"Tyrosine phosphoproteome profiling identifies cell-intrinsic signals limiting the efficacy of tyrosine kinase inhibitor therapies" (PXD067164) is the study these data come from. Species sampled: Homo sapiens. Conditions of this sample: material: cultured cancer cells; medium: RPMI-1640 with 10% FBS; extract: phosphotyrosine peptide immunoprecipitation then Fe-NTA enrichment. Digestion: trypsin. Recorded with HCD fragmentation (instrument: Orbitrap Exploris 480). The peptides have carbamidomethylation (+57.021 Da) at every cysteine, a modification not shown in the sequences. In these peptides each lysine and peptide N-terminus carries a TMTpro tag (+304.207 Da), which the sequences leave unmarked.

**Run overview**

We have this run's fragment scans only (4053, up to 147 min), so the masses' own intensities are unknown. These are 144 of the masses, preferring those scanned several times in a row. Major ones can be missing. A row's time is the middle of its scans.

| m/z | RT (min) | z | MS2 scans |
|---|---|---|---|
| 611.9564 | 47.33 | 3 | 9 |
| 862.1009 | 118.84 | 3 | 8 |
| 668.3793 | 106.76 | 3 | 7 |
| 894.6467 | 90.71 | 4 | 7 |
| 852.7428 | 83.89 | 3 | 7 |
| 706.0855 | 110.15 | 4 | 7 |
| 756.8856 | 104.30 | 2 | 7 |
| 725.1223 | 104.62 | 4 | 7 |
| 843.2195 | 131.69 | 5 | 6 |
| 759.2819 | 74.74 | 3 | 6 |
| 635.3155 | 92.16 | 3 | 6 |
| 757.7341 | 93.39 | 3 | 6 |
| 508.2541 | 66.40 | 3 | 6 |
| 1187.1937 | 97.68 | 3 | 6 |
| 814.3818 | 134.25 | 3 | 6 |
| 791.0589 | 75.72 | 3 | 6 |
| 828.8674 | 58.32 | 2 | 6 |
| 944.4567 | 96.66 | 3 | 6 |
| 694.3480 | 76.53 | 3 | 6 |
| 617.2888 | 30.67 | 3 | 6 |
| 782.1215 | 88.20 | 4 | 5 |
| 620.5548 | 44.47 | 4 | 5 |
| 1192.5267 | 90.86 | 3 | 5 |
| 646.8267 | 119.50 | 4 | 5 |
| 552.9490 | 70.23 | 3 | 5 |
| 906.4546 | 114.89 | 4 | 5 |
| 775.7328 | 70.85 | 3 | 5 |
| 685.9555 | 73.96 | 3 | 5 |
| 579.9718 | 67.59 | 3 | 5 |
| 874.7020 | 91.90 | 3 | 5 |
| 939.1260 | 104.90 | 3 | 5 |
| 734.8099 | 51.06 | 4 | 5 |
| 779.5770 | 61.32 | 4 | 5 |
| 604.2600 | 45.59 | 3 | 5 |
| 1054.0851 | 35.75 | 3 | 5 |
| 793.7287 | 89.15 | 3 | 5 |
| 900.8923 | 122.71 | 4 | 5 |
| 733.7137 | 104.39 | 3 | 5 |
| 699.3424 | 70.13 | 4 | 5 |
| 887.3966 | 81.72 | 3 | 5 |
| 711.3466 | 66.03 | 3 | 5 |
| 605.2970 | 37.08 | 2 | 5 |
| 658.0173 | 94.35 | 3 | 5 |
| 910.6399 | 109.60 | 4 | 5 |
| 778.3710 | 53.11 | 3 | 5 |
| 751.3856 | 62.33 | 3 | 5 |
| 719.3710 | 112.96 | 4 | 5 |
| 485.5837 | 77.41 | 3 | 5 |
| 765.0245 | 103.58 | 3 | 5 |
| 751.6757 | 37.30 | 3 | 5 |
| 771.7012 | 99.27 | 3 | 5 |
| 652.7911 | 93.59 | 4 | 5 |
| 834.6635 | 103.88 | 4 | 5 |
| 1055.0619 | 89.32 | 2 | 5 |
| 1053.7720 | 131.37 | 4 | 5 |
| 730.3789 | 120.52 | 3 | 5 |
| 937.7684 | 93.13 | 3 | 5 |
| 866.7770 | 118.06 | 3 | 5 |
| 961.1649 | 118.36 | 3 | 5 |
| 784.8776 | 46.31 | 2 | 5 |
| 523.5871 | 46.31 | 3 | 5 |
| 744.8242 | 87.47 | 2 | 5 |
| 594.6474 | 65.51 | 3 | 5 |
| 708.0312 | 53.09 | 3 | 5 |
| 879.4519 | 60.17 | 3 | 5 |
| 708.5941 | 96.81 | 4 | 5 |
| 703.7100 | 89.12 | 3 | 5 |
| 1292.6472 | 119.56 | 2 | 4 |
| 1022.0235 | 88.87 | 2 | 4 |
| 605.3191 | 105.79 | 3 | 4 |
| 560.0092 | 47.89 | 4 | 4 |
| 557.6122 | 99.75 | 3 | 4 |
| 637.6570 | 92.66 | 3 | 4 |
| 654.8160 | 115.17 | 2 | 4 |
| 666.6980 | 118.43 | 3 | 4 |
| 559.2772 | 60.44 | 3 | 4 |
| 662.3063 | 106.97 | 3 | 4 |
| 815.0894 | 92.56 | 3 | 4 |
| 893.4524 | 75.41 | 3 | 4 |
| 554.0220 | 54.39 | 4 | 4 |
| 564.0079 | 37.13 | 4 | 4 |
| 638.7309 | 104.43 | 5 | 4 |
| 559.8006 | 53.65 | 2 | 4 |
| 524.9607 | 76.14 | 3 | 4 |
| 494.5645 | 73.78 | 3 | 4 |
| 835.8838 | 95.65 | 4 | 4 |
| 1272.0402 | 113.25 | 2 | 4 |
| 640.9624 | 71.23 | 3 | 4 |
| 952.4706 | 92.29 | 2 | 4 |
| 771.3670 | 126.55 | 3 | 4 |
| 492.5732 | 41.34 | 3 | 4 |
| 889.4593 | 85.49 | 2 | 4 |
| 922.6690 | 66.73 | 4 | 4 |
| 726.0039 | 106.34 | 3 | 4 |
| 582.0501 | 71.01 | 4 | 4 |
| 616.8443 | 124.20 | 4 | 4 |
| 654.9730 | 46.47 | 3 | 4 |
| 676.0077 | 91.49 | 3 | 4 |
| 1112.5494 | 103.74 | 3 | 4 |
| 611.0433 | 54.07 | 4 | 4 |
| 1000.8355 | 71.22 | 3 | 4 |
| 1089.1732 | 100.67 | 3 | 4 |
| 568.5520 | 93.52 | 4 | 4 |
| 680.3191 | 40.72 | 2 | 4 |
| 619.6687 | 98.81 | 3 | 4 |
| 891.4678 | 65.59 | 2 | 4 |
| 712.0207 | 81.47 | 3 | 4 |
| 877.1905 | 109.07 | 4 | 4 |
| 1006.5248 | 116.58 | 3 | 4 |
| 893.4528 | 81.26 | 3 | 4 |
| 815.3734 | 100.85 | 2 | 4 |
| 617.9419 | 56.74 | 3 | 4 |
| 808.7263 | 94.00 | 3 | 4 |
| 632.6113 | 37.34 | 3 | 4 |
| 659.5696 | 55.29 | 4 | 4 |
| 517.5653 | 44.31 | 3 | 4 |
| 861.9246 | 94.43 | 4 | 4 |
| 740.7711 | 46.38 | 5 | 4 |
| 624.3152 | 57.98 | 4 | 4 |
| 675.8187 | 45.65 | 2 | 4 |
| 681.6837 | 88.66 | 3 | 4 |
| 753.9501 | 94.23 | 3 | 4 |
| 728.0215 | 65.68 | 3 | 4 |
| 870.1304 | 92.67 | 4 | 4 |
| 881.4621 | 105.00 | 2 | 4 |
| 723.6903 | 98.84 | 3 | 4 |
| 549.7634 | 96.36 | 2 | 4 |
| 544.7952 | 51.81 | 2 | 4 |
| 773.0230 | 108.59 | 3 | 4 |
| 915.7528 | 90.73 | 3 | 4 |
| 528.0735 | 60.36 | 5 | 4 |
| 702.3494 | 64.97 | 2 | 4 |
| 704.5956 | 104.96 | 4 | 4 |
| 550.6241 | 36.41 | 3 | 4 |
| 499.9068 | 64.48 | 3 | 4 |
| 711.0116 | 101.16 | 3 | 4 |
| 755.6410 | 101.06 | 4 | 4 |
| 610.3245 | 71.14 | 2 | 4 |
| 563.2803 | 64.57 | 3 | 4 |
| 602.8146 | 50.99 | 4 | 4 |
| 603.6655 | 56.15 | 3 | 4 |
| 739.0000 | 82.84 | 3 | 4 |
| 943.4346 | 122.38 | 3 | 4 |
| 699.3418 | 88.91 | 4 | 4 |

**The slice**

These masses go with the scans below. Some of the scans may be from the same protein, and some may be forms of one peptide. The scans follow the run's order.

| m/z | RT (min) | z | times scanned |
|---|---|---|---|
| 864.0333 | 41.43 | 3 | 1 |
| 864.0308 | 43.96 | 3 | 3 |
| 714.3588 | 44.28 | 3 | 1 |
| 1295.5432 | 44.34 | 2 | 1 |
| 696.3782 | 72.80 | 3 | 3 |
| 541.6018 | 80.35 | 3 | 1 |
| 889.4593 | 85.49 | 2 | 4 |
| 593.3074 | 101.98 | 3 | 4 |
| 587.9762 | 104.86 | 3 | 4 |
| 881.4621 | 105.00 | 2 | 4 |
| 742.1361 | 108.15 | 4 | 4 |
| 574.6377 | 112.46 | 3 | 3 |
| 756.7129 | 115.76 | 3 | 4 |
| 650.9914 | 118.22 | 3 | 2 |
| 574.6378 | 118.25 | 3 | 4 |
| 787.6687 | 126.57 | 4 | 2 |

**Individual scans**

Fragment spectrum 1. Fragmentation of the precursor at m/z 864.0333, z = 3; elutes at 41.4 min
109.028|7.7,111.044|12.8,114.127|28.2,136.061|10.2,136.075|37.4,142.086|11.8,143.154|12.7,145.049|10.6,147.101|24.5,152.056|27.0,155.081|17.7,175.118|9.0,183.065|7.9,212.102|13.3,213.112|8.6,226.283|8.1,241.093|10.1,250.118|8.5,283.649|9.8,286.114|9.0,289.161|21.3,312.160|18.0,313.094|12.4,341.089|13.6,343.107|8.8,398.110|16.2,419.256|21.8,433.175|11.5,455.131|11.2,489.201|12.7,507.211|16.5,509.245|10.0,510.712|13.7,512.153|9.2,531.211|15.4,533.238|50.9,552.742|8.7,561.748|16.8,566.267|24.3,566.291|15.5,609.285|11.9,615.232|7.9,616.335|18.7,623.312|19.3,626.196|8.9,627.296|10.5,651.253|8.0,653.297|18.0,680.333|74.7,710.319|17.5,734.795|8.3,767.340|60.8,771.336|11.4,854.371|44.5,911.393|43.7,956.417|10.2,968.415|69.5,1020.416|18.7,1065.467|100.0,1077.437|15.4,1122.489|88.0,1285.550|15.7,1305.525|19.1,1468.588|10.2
Possible identities:
- NM(+15.99)GGPY(+79.97)GGGNYGPGGSGGSGGYGGR, 0.99
From: Heterogeneous nuclear ribonucleoproteins A2/B1 (HNRNPA2B1, P22626)
Ion assignments: 136.075 is immonium Y, 155.081 is int. GP, 175.118 is y1+, 212.102 is int. GGP, 286.114 is int. GGGN, 289.161 is y3+, 313.094 is int. PY(+79.97)-CO, 341.089 is int. PY(+79.97), 398.110 is int. GPY(+79.97), 419.256 is b1+, 455.131 is int. GGPY(+79.97), 509.245 is y5+, 512.153 is int. PY(+79.97)GGG, 533.238 is y13++, 552.742 is y14-H2O++, 561.748 is y14++, 566.267 is y6+, 566.291 is b2+, 616.335 is b4-CH4SO+, 623.312 is b3+, 626.196 is int. PY(+79.97)GGGN, 653.297 is y7+, 680.333 is b4+, 710.319 is y8+, 767.340 is y9+, 854.371 is y10+, 911.393 is y11+, 956.417 is b6-CH4SO+, 968.415 is y12+, 1020.416 is b6+, 1065.467 is y13+, 1077.437 is b7+, 1122.489 is y14+, 1285.550 is y15+, 1305.525 is b10+, 1468.588 is b11+

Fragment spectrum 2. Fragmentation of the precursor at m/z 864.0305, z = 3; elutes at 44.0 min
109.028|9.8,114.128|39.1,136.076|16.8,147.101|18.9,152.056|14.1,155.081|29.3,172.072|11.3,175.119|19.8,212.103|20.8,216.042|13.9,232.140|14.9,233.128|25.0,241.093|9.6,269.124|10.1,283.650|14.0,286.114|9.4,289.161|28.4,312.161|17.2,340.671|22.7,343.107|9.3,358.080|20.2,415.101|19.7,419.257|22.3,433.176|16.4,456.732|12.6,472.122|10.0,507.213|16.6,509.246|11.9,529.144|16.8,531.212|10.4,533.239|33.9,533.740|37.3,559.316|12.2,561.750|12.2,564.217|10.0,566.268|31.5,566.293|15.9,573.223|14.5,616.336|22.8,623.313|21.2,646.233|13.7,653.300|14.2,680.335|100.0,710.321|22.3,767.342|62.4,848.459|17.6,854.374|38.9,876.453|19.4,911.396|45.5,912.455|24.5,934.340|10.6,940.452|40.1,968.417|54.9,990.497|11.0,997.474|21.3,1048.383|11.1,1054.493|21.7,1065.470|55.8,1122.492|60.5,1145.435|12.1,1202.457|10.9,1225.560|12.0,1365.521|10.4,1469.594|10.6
Same precursor as scan 1, but 3 min later. A modification may sit on another residue here, which would move the fragments between the two sites. The peaks in common include that scan's y9+, y10+, y11+, y12+, y13+, y13++, y14+ and y14++.
Possible identities:
- NM(+15.99)GGPYGGGNY(+79.97)GPGGSGGSGGYGGR, 0.99
From: Heterogeneous nuclear ribonucleoproteins A2/B1 (HNRNPA2B1, P22626)
Ion assignments: 136.076 is immonium Y, 155.081 is int. GP, 172.072 is int. GN, 175.119 is y1+, 212.103 is int. GGP, 216.042 is immonium Y(ph), 232.140 is y2+, 269.124 is int. GPGG, 286.114 is int. GGGN, 289.161 is y3+, 358.080 is int. NY(+79.97), 415.101 is int. GNY(+79.97), 419.257 is b1+, 472.122 is int. GGNY(+79.97), 509.246 is y5+, 533.239 is y13++, 533.740 is y13++ 13C, 559.316 is b3-CH4SO+, 561.750 is y14++, 566.268 is y6+, 566.293 is b2+, 616.336 is b4-CH4SO+, 623.313 is b3+, 653.300 is y7+, 680.335 is b4+, 710.321 is y8+, 767.342 is y9+, 854.374 is y10+, 876.453 is b6-CH4SO+, 911.396 is y11+, 912.455 is a6+, 940.452 is b6+, 968.417 is y12+, 990.497 is b8-CH4SO+, 997.474 is b7+, 1054.493 is b8+, 1065.470 is y13+, 1122.492 is y14+, 1225.560 is b10+, 1365.521 is y15+

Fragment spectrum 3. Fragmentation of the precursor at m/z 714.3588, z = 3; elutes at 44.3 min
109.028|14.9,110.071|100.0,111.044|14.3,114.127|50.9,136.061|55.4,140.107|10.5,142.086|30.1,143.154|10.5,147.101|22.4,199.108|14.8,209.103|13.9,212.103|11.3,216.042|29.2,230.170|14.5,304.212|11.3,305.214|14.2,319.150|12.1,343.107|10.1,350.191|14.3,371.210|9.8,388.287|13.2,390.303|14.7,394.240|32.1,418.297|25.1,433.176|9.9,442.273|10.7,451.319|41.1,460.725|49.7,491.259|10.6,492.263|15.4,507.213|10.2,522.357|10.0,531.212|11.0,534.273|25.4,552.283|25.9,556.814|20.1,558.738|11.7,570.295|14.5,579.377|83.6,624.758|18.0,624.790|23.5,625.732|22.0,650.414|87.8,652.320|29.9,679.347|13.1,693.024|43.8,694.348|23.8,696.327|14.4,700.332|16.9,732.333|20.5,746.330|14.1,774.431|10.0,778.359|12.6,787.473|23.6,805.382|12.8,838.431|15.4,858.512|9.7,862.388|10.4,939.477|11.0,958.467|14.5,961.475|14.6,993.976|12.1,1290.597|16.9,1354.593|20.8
Possible identities:
- LM(+15.99)TGDTY(+79.97)TAHAGAK, 0.99
From: Tyrosine-protein kinase ABL2 (ABL2, P42684) (or a close relative)
Ion assignments: 110.071 is immonium H, 216.042 is immonium Y(ph), 305.214 is tag ion, 390.303 is a1+, 394.240 is y5++, 418.297 is b1+, 451.319 is y1+, 522.357 is y2+, 579.377 is y3+, 650.414 is y4+, 652.320 is y9++, 693.024 is precursor-CH4SO+++, 746.330 is b10++, 774.431 is b5-CH4SO+, 787.473 is y5+, 838.431 is b5+, 858.512 is y6+, 862.388 is y13++, 939.477 is b6+, 1290.597 is b9-CH4SO+, 1354.593 is b9+

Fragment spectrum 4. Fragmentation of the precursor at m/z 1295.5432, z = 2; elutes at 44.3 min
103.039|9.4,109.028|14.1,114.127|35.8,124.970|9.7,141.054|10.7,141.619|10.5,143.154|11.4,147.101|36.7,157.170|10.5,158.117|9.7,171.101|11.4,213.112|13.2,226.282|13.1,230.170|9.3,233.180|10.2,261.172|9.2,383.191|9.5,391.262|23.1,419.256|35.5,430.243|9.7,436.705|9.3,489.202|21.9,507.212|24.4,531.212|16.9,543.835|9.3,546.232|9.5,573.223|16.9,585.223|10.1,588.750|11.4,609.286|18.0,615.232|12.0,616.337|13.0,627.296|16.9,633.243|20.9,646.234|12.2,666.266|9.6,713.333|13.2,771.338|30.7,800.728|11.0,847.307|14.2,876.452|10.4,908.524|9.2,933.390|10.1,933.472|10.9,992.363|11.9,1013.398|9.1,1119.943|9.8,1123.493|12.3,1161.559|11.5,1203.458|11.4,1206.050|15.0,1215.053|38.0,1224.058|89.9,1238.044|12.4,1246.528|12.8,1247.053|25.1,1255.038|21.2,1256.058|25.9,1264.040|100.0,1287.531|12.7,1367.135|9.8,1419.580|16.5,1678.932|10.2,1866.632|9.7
Possible identities:
- NM(+15.99)GGPYGGGNYGPGGSGGSGGY(+79.97)GGR, 0.60
From: Heterogeneous nuclear ribonucleoproteins A2/B1 (HNRNPA2B1, P22626), if the peptide is right
Ion assignments: 391.262 is a1+, 419.256 is b1+, 573.223 is y13++, 616.337 is b4-CH4SO+, 646.234 is y6+, 847.307 is y9+, 876.452 is b6-CH4SO+, 933.472 is b7-CH4SO+, 1161.559 is b10-CH4SO+, 1246.528 is precursor-H3PO4++

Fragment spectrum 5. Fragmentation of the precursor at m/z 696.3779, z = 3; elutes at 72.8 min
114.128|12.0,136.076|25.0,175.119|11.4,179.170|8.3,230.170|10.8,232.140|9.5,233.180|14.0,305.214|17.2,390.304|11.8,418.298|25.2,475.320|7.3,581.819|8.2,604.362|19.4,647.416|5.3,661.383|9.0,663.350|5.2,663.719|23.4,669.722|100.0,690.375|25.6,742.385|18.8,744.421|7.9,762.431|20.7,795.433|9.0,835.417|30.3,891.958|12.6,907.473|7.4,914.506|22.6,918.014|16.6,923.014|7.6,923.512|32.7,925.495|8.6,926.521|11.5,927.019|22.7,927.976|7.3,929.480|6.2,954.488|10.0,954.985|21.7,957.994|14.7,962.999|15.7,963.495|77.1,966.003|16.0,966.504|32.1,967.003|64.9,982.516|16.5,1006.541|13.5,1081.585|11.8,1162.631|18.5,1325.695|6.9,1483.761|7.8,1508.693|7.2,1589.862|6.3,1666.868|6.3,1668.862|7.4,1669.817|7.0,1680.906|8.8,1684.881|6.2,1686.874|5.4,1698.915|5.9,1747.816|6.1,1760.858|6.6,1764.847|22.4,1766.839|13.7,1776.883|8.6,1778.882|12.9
Possible identities:
- IGEGTYGVVY(+79.97)KGR, 0.99
From: Cyclin-dependent kinase 1 (CDK1, P06493)
Ion assignments: 136.076 is immonium Y, 175.119 is y1+, 232.140 is y2+, 305.214 is tag ion, 390.304 is a1+, 418.298 is b1+, 475.320 is b2+, 581.819 is y7++, 604.362 is b3+, 647.416 is y3-NH3+, 661.383 is b4+, 663.350 is y8++, 663.719 is precursor-H3PO4+++, 690.375 is precursor-H2O+++, 742.385 is y10++, 744.421 is b5-H2O+, 762.431 is b5+, 835.417 is y12++, 907.473 is y4+, 925.495 is b6+, 982.516 is b7+, 1006.541 is y5+, 1081.585 is b8+, 1162.631 is y7+, 1325.695 is y8+, 1483.761 is y10+, 1669.817 is y12+

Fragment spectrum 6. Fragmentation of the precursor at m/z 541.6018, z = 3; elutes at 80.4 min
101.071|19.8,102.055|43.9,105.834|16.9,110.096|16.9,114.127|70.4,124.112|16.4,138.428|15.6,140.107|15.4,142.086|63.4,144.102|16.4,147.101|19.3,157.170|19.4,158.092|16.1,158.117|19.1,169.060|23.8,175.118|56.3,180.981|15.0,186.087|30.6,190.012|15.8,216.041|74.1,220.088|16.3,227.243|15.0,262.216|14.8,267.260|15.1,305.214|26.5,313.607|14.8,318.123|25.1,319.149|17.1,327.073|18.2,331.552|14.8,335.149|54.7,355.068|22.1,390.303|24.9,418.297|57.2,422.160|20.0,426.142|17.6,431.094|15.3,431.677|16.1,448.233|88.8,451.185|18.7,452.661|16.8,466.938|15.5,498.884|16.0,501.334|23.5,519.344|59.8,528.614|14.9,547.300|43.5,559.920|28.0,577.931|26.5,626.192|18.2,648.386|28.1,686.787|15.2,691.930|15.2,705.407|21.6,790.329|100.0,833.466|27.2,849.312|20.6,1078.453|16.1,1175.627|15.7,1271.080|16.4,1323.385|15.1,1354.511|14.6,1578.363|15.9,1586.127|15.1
Possible identities:
- LTEGQY(+79.97)VLCR, 0.99
From: PHD finger protein 19 (PHF19, Q5T6S3)
Ion assignments: 101.071 is immonium Q, 102.055 is immonium E, 158.092 is y1-NH3+, 175.118 is y1+, 216.041 is immonium Y(ph), 305.214 is tag ion, 318.123 is y2-NH3+, 335.149 is y2+, 390.303 is a1+, 418.297 is b1+, 448.233 is y3+, 451.185 is y6-NH3++, 501.334 is b2-H2O+, 519.344 is b2+, 547.300 is y4+, 648.386 is b3+, 705.407 is b4+, 790.329 is y5+, 833.466 is b5+

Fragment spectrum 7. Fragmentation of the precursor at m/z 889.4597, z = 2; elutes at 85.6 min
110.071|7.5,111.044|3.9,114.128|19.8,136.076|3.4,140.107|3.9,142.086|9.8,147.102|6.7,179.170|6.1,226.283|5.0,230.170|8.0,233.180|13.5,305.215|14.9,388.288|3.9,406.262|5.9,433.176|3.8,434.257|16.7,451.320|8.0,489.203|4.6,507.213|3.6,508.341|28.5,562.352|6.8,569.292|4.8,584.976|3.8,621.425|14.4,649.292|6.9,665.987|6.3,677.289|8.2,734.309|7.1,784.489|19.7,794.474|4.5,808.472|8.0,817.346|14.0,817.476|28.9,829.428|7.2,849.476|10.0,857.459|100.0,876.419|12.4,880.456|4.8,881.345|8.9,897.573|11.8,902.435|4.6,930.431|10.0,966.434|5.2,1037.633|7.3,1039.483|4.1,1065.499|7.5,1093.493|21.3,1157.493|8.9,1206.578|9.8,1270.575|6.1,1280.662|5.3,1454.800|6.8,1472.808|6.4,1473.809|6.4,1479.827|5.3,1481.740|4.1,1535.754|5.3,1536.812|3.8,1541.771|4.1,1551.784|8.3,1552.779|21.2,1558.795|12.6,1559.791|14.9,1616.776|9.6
Possible identities:
- EY(+79.97)GM(+15.99)IYLGK, 0.99
From: Staphylococcal nuclease domain-containing protein 1 (SND1, Q7KZF4)
Ion assignments: 136.076 is immonium Y, 305.215 is tag ion, 406.262 is a1+, 434.257 is b1+, 451.320 is y1+, 508.341 is y2+, 621.425 is y3+, 649.292 is a2+, 677.289 is b2+, 734.309 is b3+, 784.489 is y4+, 817.346 is b4-CH4SO+, 857.459 is precursor-CH4SO++, 880.456 is precursor-H2O++, 881.345 is b4+, 897.573 is y5+, 930.431 is b5-CH4SO+, 1037.633 is y7-CH4SO+, 1093.493 is b6-CH4SO+, 1157.493 is b6+, 1206.578 is b7-CH4SO+, 1270.575 is b7+, 1280.662 is y8-CH4SO+

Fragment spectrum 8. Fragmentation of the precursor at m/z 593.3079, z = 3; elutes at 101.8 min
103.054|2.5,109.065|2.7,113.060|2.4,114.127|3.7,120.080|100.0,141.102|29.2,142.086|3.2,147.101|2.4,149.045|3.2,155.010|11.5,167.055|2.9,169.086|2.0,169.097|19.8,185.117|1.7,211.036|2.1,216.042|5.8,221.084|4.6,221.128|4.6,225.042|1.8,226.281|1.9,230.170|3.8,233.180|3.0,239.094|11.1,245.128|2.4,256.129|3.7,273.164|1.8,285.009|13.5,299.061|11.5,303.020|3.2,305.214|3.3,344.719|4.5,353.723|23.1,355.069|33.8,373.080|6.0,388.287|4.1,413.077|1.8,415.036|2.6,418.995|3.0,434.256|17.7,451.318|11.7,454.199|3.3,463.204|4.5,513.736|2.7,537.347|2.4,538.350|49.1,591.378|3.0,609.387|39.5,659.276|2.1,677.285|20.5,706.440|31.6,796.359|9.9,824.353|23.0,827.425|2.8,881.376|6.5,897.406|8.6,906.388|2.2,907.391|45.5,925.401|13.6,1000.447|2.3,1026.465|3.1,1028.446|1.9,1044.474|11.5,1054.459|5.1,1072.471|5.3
Possible identities:
- EY(+79.97)FTFPASK, 0.99
From: Afadin (AFDN, P55196)
Ion assignments: 120.080 is immonium F, 141.102 is int. PA-CO, 169.097 is int. PA, 216.042 is immonium Y(ph), 245.128 is int. FP, 256.129 is int. PAS, 305.214 is tag ion, 344.719 is y4-H2O++, 353.723 is y4++, 434.256 is b1+, 451.318 is y1+, 538.350 is y2+, 591.378 is y3-H2O+, 609.387 is y3+, 659.276 is b2-H2O+, 677.285 is b2+, 706.440 is y4+, 796.359 is a3+, 824.353 is b3+, 897.406 is a4+, 907.391 is b4-H2O+, 925.401 is b4+, 1044.474 is a5+, 1054.459 is b5-H2O+, 1072.471 is b5+

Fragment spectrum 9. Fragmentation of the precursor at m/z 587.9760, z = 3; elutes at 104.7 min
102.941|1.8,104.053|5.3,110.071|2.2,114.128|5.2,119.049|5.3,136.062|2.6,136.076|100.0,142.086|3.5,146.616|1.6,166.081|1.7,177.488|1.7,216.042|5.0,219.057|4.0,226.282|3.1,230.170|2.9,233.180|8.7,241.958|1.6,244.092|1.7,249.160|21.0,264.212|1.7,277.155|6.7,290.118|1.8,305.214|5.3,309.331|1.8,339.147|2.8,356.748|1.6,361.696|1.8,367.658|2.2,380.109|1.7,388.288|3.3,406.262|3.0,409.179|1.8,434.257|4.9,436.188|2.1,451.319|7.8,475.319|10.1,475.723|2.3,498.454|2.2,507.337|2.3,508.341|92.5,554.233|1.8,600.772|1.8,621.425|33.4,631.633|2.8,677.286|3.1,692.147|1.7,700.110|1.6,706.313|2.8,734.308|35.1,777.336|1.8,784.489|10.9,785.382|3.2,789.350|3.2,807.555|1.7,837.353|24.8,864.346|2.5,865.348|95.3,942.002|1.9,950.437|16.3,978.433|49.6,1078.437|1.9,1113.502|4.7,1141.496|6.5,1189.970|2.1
Against scan 7, this peptide measures about 16.00 Da lighter. Recurring here: scan 7's b1+, b2+, b3+, y1+, y2+, y3+ and y4+. Shifted by that mass: that scan's b4+ to 865.348, b6+ to 1141.496.
Possible identities:
- EY(+79.97)GMIYLGK, 0.99
From: Staphylococcal nuclease domain-containing protein 1 (SND1, Q7KZF4)
Ion assignments: 104.053 is immonium M, 136.076 is immonium Y, 216.042 is immonium Y(ph), 249.160 is int. IY-CO, 277.155 is int. IY, 305.214 is tag ion, 406.262 is a1+, 434.257 is b1+, 451.319 is y1+, 508.341 is y2+, 621.425 is y3+, 677.286 is b2+, 706.313 is a3+, 734.308 is b3+, 784.489 is y4+, 837.353 is a4+, 865.348 is b4+, 950.437 is a5+, 978.433 is b5+, 1113.502 is a6+, 1141.496 is b6+

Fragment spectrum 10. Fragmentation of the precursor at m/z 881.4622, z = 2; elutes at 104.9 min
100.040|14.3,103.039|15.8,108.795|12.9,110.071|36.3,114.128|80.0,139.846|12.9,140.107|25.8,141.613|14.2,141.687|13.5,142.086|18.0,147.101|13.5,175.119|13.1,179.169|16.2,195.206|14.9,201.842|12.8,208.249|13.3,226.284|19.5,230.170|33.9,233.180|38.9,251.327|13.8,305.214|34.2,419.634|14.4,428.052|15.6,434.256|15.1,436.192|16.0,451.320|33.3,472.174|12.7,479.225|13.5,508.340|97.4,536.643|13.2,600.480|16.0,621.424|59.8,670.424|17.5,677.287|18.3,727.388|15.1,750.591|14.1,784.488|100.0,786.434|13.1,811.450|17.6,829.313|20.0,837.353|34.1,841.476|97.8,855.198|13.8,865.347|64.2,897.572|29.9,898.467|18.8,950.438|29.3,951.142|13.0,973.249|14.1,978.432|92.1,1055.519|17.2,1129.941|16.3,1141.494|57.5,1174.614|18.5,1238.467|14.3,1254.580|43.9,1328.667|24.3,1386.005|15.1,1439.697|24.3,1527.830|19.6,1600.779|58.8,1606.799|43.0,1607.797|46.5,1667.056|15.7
Same neutral mass as scan 9, at another charge and at about the same time. Shared peaks include that scan's b2+, b4+, b5+, b6+, y1+, y2+, y3+ and y4+.
Possible identities:
- EY(+79.97)GMIYLGK, 0.99
From: Staphylococcal nuclease domain-containing protein 1 (SND1, Q7KZF4)
Ion assignments: 305.214 is tag ion, 434.256 is b1+, 451.320 is y1+, 508.340 is y2+, 621.424 is y3+, 677.287 is b2+, 784.488 is y4+, 837.353 is a4+, 865.347 is b4+, 897.572 is y5+, 950.438 is a5+, 978.432 is b5+, 1141.494 is b6+, 1254.580 is b7+, 1328.667 is y8+

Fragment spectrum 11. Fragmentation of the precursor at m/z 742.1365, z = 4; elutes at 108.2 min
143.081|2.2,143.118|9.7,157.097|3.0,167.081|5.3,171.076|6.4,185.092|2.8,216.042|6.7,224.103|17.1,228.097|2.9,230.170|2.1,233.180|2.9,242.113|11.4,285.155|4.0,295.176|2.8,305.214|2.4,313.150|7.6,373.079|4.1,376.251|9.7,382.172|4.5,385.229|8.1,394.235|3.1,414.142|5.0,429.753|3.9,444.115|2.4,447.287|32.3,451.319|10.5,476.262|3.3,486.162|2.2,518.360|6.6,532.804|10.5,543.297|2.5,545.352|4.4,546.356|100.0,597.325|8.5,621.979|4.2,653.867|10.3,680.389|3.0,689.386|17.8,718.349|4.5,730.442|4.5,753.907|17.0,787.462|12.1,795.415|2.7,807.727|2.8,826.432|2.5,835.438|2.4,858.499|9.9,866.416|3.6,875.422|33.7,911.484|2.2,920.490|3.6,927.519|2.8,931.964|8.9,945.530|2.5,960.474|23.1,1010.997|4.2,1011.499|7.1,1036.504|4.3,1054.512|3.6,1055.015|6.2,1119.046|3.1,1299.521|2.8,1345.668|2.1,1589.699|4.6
Possible identities:
- AAVPSGASTGIY(+79.97)EALELRDNDK, 0.95
From: Alpha-enolase (ENO1, P06733)
Ion assignments: 157.097 is int. PS-CO, 167.081 is int. PS-H2O, 185.092 is int. PS, 216.042 is immonium Y(ph), 224.103 is int. PSG-H2O, 242.113 is int. PSG, 305.214 is tag ion, 313.150 is int. PSGA, 373.079 is int. Y(+79.97)E, 376.251 is b1+, 414.142 is int. GIY(+79.97), 444.115 is int. Y(+79.97)EA, 447.287 is b2+, 451.319 is y1+, 476.262 is y5++, 486.162 is int. IY(+79.97)E, 518.360 is a3+, 532.804 is y6++, 546.356 is b3+, 597.325 is y7++, 653.867 is y8++, 680.389 is y3+, 689.386 is y9++, 730.442 is b5+, 753.907 is y10++, 787.462 is b6+, 795.415 is y4+, 858.499 is b7+, 866.416 is y11-H2O++, 875.422 is y11++, 927.519 is b8-H2O+, 931.964 is y12++, 945.530 is b8+, 960.474 is y13++, 1010.997 is y14++, 1011.499 is y14++ 13C, 1054.512 is y15++, 1055.015 is y15++ 13C

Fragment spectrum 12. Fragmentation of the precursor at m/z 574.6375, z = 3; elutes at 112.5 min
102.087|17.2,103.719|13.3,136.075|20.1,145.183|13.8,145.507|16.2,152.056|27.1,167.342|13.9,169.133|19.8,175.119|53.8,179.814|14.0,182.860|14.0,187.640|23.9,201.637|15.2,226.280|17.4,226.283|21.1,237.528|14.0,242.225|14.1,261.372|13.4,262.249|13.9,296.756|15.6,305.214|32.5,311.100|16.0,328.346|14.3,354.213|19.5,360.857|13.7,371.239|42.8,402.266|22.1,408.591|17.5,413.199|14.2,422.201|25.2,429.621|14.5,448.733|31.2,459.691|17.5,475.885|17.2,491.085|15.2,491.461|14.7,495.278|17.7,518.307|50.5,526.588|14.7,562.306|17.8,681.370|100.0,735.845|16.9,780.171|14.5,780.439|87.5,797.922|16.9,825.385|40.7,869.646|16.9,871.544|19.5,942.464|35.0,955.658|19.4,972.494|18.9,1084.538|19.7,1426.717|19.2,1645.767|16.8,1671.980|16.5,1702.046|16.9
Possible identities:
- PPY(+79.97)TVVYFPVR, 0.98
From: Glutathione S-transferase P (GSTP1, P09211)
Ion assignments: 136.075 is immonium Y, 175.119 is y1+, 305.214 is tag ion, 354.213 is y3-NH3+, 371.239 is y3+, 402.266 is b1+, 518.307 is y4+, 681.370 is y5+, 780.439 is y6+, 825.385 is b4-H2O+, 942.464 is b5+

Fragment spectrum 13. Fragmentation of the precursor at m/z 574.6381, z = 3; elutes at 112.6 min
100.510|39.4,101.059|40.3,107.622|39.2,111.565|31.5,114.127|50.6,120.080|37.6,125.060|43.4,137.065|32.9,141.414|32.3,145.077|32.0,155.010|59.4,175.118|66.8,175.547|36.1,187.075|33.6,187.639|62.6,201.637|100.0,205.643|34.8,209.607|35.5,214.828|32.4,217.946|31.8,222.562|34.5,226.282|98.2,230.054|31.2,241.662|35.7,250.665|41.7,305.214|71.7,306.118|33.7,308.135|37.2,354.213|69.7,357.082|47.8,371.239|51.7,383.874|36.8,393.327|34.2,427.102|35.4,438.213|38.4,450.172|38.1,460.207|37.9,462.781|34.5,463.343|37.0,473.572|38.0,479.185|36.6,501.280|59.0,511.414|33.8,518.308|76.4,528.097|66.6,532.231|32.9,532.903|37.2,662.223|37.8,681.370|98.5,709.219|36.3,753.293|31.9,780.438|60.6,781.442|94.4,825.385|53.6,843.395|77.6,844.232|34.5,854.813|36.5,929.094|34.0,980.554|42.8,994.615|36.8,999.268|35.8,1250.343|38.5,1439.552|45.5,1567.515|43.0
The same precursor as scan 12 and at about the same time. Shared peaks include that scan's y1+, y3+, y4+, y5+ and y6+.
Possible identities:
- PPY(+79.97)TVVYFPVR, 0.98
From: Glutathione S-transferase P (GSTP1, P09211)
Ion assignments: 120.080 is immonium F, 175.118 is y1+, 305.214 is tag ion, 354.213 is y3-NH3+, 371.239 is y3+, 501.280 is y4-NH3+, 518.308 is y4+, 681.370 is y5+, 780.438 is y6+, 825.385 is b4-H2O+, 843.395 is b4+, 980.554 is y8+

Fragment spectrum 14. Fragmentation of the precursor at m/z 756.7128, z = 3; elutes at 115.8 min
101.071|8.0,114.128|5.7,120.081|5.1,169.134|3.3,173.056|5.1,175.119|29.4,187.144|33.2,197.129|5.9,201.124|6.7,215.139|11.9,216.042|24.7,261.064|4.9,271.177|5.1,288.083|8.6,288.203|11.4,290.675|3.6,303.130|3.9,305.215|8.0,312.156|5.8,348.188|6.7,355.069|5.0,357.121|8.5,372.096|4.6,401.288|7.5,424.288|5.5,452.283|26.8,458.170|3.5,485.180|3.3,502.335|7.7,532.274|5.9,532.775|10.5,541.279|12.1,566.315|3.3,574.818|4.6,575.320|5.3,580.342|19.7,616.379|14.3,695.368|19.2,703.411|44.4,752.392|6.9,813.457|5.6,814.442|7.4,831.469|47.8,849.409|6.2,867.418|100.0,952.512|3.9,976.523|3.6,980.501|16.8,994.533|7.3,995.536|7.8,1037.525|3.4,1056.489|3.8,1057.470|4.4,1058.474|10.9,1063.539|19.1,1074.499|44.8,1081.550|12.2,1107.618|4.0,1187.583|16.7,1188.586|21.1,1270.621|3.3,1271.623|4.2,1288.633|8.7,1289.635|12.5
Possible identities:
- FQDGDLTLY(+79.97)QSNTILR, 0.99
From: Glutathione S-transferase P (GSTP1, P09211)
Ion assignments: 101.071 is immonium Q, 120.081 is immonium F, 173.056 is int. DG, 175.119 is y1+, 187.144 is int. LT-CO, 197.129 is int. LT-H2O, 215.139 is int. LT, 216.042 is immonium Y(ph), 271.177 is y2-NH3+, 288.083 is int. DGD, 288.203 is y2+, 303.130 is int. SNT, 305.215 is tag ion, 357.121 is int. LY(+79.97), 372.096 is int. Y(+79.97)Q, 401.288 is y3+, 424.288 is a1+, 452.283 is b1+, 458.170 is int. TLY(+79.97), 485.180 is int. LY(+79.97)Q, 502.335 is y4+, 580.342 is b2+, 616.379 is y5+, 695.368 is b3+, 703.411 is y6+, 752.392 is b4+, 813.457 is y7-H2O+, 814.442 is y7-NH3+, 831.469 is y7+, 849.409 is b5-H2O+, 867.418 is b5+, 952.512 is a6+, 980.501 is b6+, 1056.489 is y8-H2O+, 1057.470 is y8-NH3+, 1063.539 is b7-H2O+, 1074.499 is y8+, 1081.550 is b7+, 1187.583 is y9+, 1188.586 is y9+ 13C, 1270.621 is y10-H2O+, 1271.623 is y10-H2O+ 13C, 1288.633 is y10+, 1289.635 is y10+ 13C

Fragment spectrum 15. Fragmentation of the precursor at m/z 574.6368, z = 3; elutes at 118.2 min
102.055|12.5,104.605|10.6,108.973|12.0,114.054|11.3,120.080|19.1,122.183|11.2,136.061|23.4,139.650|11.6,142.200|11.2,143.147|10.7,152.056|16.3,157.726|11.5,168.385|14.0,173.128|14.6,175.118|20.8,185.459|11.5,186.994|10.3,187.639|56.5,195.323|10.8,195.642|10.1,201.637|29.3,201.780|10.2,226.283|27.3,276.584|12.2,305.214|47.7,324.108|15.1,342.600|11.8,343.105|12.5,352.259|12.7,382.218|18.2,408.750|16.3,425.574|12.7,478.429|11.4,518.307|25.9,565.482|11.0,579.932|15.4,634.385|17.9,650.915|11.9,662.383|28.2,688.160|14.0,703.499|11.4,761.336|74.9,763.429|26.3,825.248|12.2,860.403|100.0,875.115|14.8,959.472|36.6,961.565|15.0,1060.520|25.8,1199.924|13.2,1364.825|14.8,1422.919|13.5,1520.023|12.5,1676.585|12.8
Possible identities:
- PPYTVVY(+79.97)FPVR, 0.99
From: Glutathione S-transferase P (GSTP1, P09211)
Ion assignments: 120.080 is immonium F, 175.118 is y1+, 305.214 is tag ion, 518.307 is y4+, 634.385 is a3+, 662.383 is b3+, 761.336 is y5+, 763.429 is b4+, 860.403 is y6+, 959.472 is y7+, 961.565 is b6+, 1060.520 is y8+

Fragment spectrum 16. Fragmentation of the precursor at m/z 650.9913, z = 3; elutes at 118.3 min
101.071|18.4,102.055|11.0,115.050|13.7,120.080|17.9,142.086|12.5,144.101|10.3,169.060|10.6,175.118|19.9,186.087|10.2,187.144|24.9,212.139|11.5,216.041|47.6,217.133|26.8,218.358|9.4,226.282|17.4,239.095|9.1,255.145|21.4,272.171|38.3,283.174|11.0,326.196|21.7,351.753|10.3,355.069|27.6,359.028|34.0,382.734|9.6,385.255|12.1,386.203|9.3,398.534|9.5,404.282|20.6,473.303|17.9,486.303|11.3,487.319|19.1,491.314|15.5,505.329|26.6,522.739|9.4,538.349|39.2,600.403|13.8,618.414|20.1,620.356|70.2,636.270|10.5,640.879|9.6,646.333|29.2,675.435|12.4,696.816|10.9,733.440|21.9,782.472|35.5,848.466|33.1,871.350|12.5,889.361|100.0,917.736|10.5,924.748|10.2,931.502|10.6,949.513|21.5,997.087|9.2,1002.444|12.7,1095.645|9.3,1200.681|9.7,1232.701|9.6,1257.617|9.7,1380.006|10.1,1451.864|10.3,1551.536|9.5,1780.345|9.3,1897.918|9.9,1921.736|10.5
Possible identities:
- VSELDTIY(+79.97)CTLPR, 0.99
From: Exophilin-5 (EXPH5, Q8NEV8)
Ion assignments: 102.055 is immonium E, 175.118 is y1+, 216.041 is immonium Y(ph), 255.145 is y2-NH3+, 272.171 is y2+, 385.255 is y3+, 404.282 is b1+, 473.303 is b2-H2O+, 486.303 is y4+, 491.314 is b2+, 620.356 is b3+, 646.333 is y5+, 733.440 is b4+, 848.466 is b5+, 871.350 is y6-H2O+, 889.361 is y6+, 931.502 is b6-H2O+, 949.513 is b6+, 1002.444 is y7+

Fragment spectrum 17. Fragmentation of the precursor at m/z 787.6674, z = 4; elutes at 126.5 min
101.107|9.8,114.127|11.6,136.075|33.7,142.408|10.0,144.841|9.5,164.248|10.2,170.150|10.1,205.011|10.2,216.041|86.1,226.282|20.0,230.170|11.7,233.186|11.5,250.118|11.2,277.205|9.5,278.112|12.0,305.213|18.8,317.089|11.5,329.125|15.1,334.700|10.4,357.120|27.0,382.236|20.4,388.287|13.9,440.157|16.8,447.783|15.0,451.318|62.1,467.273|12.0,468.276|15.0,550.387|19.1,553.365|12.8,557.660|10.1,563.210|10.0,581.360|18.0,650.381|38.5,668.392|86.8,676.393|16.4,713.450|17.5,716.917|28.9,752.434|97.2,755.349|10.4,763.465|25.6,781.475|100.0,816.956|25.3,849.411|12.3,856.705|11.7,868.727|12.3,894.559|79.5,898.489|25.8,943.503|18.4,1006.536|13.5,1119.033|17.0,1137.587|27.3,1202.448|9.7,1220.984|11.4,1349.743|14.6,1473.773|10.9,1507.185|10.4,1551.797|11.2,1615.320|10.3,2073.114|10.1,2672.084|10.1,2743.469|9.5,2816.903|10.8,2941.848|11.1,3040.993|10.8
Possible identities:
- YISLIY(+79.97)TNYEAGKDDYVK, 0.98
From: Glutathione S-transferase P (GSTP1, P09211)
Ion assignments: 136.075 is immonium Y, 216.041 is immonium Y(ph), 250.118 is int. NY-CO, 278.112 is int. NY, 305.213 is tag ion, 329.125 is int. IY(+79.97)-CO, 357.120 is int. IY(+79.97), 451.318 is y1+, 468.276 is b1+, 550.387 is y2+, 553.365 is a2+, 581.360 is b2+, 650.381 is b3-H2O+, 668.392 is b3+, 676.393 is int. AGKD, 713.450 is y3+, 716.917 is y7++, 752.434 is y8++, 763.465 is b4-H2O+, 781.475 is b4+, 816.956 is y9++, 894.559 is b5+, 898.489 is y10++, 943.503 is y5+, 1119.033 is y13-NH3++, 1137.587 is b6+

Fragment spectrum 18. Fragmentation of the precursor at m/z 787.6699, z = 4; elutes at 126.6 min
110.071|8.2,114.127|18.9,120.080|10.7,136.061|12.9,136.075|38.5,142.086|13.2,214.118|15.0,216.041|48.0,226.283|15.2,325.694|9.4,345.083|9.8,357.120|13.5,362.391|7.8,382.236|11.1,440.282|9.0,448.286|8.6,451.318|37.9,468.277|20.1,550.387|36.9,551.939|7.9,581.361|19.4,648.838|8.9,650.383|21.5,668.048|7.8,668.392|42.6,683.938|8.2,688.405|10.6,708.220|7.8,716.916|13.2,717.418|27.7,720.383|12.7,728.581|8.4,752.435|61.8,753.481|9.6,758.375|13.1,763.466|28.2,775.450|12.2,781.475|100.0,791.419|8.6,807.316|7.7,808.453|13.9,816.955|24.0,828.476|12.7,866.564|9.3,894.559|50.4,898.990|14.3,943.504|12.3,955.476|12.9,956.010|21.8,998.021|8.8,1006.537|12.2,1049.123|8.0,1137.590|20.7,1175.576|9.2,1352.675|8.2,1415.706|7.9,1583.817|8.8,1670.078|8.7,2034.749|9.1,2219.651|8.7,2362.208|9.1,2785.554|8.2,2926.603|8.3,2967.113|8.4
Same precursor as scan 17 and at about the same time. The peaks in common include scan 17's b5+, b6+, y1+, y2+, y5+, y7++, y8++ and y9++.
Possible identities:
- YISLIY(+79.97)TNYEAGKDDYVK, 0.98
From: Glutathione S-transferase P (GSTP1, P09211)
Ion assignments: 136.075 is immonium Y, 216.041 is immonium Y(ph), 345.083 is int. Y(+79.97)T, 357.120 is int. IY(+79.97), 440.282 is a1+, 451.318 is y1+, 468.277 is b1+, 550.387 is y2+, 581.361 is b2+, 650.383 is b3-H2O+, 668.392 is b3+, 688.405 is y6++, 716.916 is y7++, 720.383 is int. GKDD, 752.435 is y8++, 753.481 is a4+, 763.466 is b4-H2O+, 781.475 is b4+, 816.955 is y9++, 828.476 is y4+, 866.564 is a5+, 894.559 is b5+, 943.504 is y5+, 1137.590 is b6+, 1175.576 is y14-NH3++, 1352.675 is b8+

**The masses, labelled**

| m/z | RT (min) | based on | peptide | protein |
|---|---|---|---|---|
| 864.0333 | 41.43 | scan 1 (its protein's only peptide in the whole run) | NM(+15.99)GGPY(+79.97)GGGNYGPGGSGGSGGYGGR | HNRNPA2B1 (rests on one peptide) |
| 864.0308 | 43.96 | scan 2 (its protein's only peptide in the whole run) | NM(+15.99)GGPYGGGNY(+79.97)GPGGSGGSGGYGGR | HNRNPA2B1 (rests on one peptide) |
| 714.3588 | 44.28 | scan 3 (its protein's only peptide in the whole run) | LM(+15.99)TGDTY(+79.97)TAHAGAK | ABL2 (or a close relative) (rests on one peptide) |
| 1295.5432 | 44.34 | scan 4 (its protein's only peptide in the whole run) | NM(+15.99)GGPYGGGNYGPGGSGGSGGY(+79.97)GGR (uncertain) | HNRNPA2B1, if the peptide is right (rests on one peptide) |
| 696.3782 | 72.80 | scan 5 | IGEGTYGVVY(+79.97)KGR | CDK1 |
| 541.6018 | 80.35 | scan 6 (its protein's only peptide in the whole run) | LTEGQY(+79.97)VLCR | PHF19 (rests on one peptide) |
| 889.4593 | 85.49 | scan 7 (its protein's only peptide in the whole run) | EY(+79.97)GM(+15.99)IYLGK | SND1 (rests on one peptide) |
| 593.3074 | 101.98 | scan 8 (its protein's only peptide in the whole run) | EY(+79.97)FTFPASK | AFDN (rests on one peptide) |
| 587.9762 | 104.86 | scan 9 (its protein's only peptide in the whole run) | EY(+79.97)GMIYLGK | SND1 (rests on one peptide) |
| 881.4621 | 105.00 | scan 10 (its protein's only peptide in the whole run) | EY(+79.97)GMIYLGK | SND1 (rests on one peptide) |
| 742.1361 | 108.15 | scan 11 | AAVPSGASTGIY(+79.97)EALELRDNDK | ENO1 |
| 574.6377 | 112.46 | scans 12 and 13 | PPY(+79.97)TVVYFPVR | GSTP1 |
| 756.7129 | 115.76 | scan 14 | FQDGDLTLY(+79.97)QSNTILR | GSTP1 |
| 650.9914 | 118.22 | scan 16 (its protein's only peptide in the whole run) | VSELDTIY(+79.97)CTLPR | EXPH5 (rests on one peptide) |
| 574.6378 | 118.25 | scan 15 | PPYTVVY(+79.97)FPVR | GSTP1 |
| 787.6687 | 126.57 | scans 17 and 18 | YISLIY(+79.97)TNYEAGKDDYVK | GSTP1 |

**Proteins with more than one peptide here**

- Scans 12, 13, 14, 15, 17 and 18: 3 peptides of Glutathione S-transferase P (GSTP1, P09211). These scans cover residues 2-12, 56-71 and 104-121 of its 210 residues.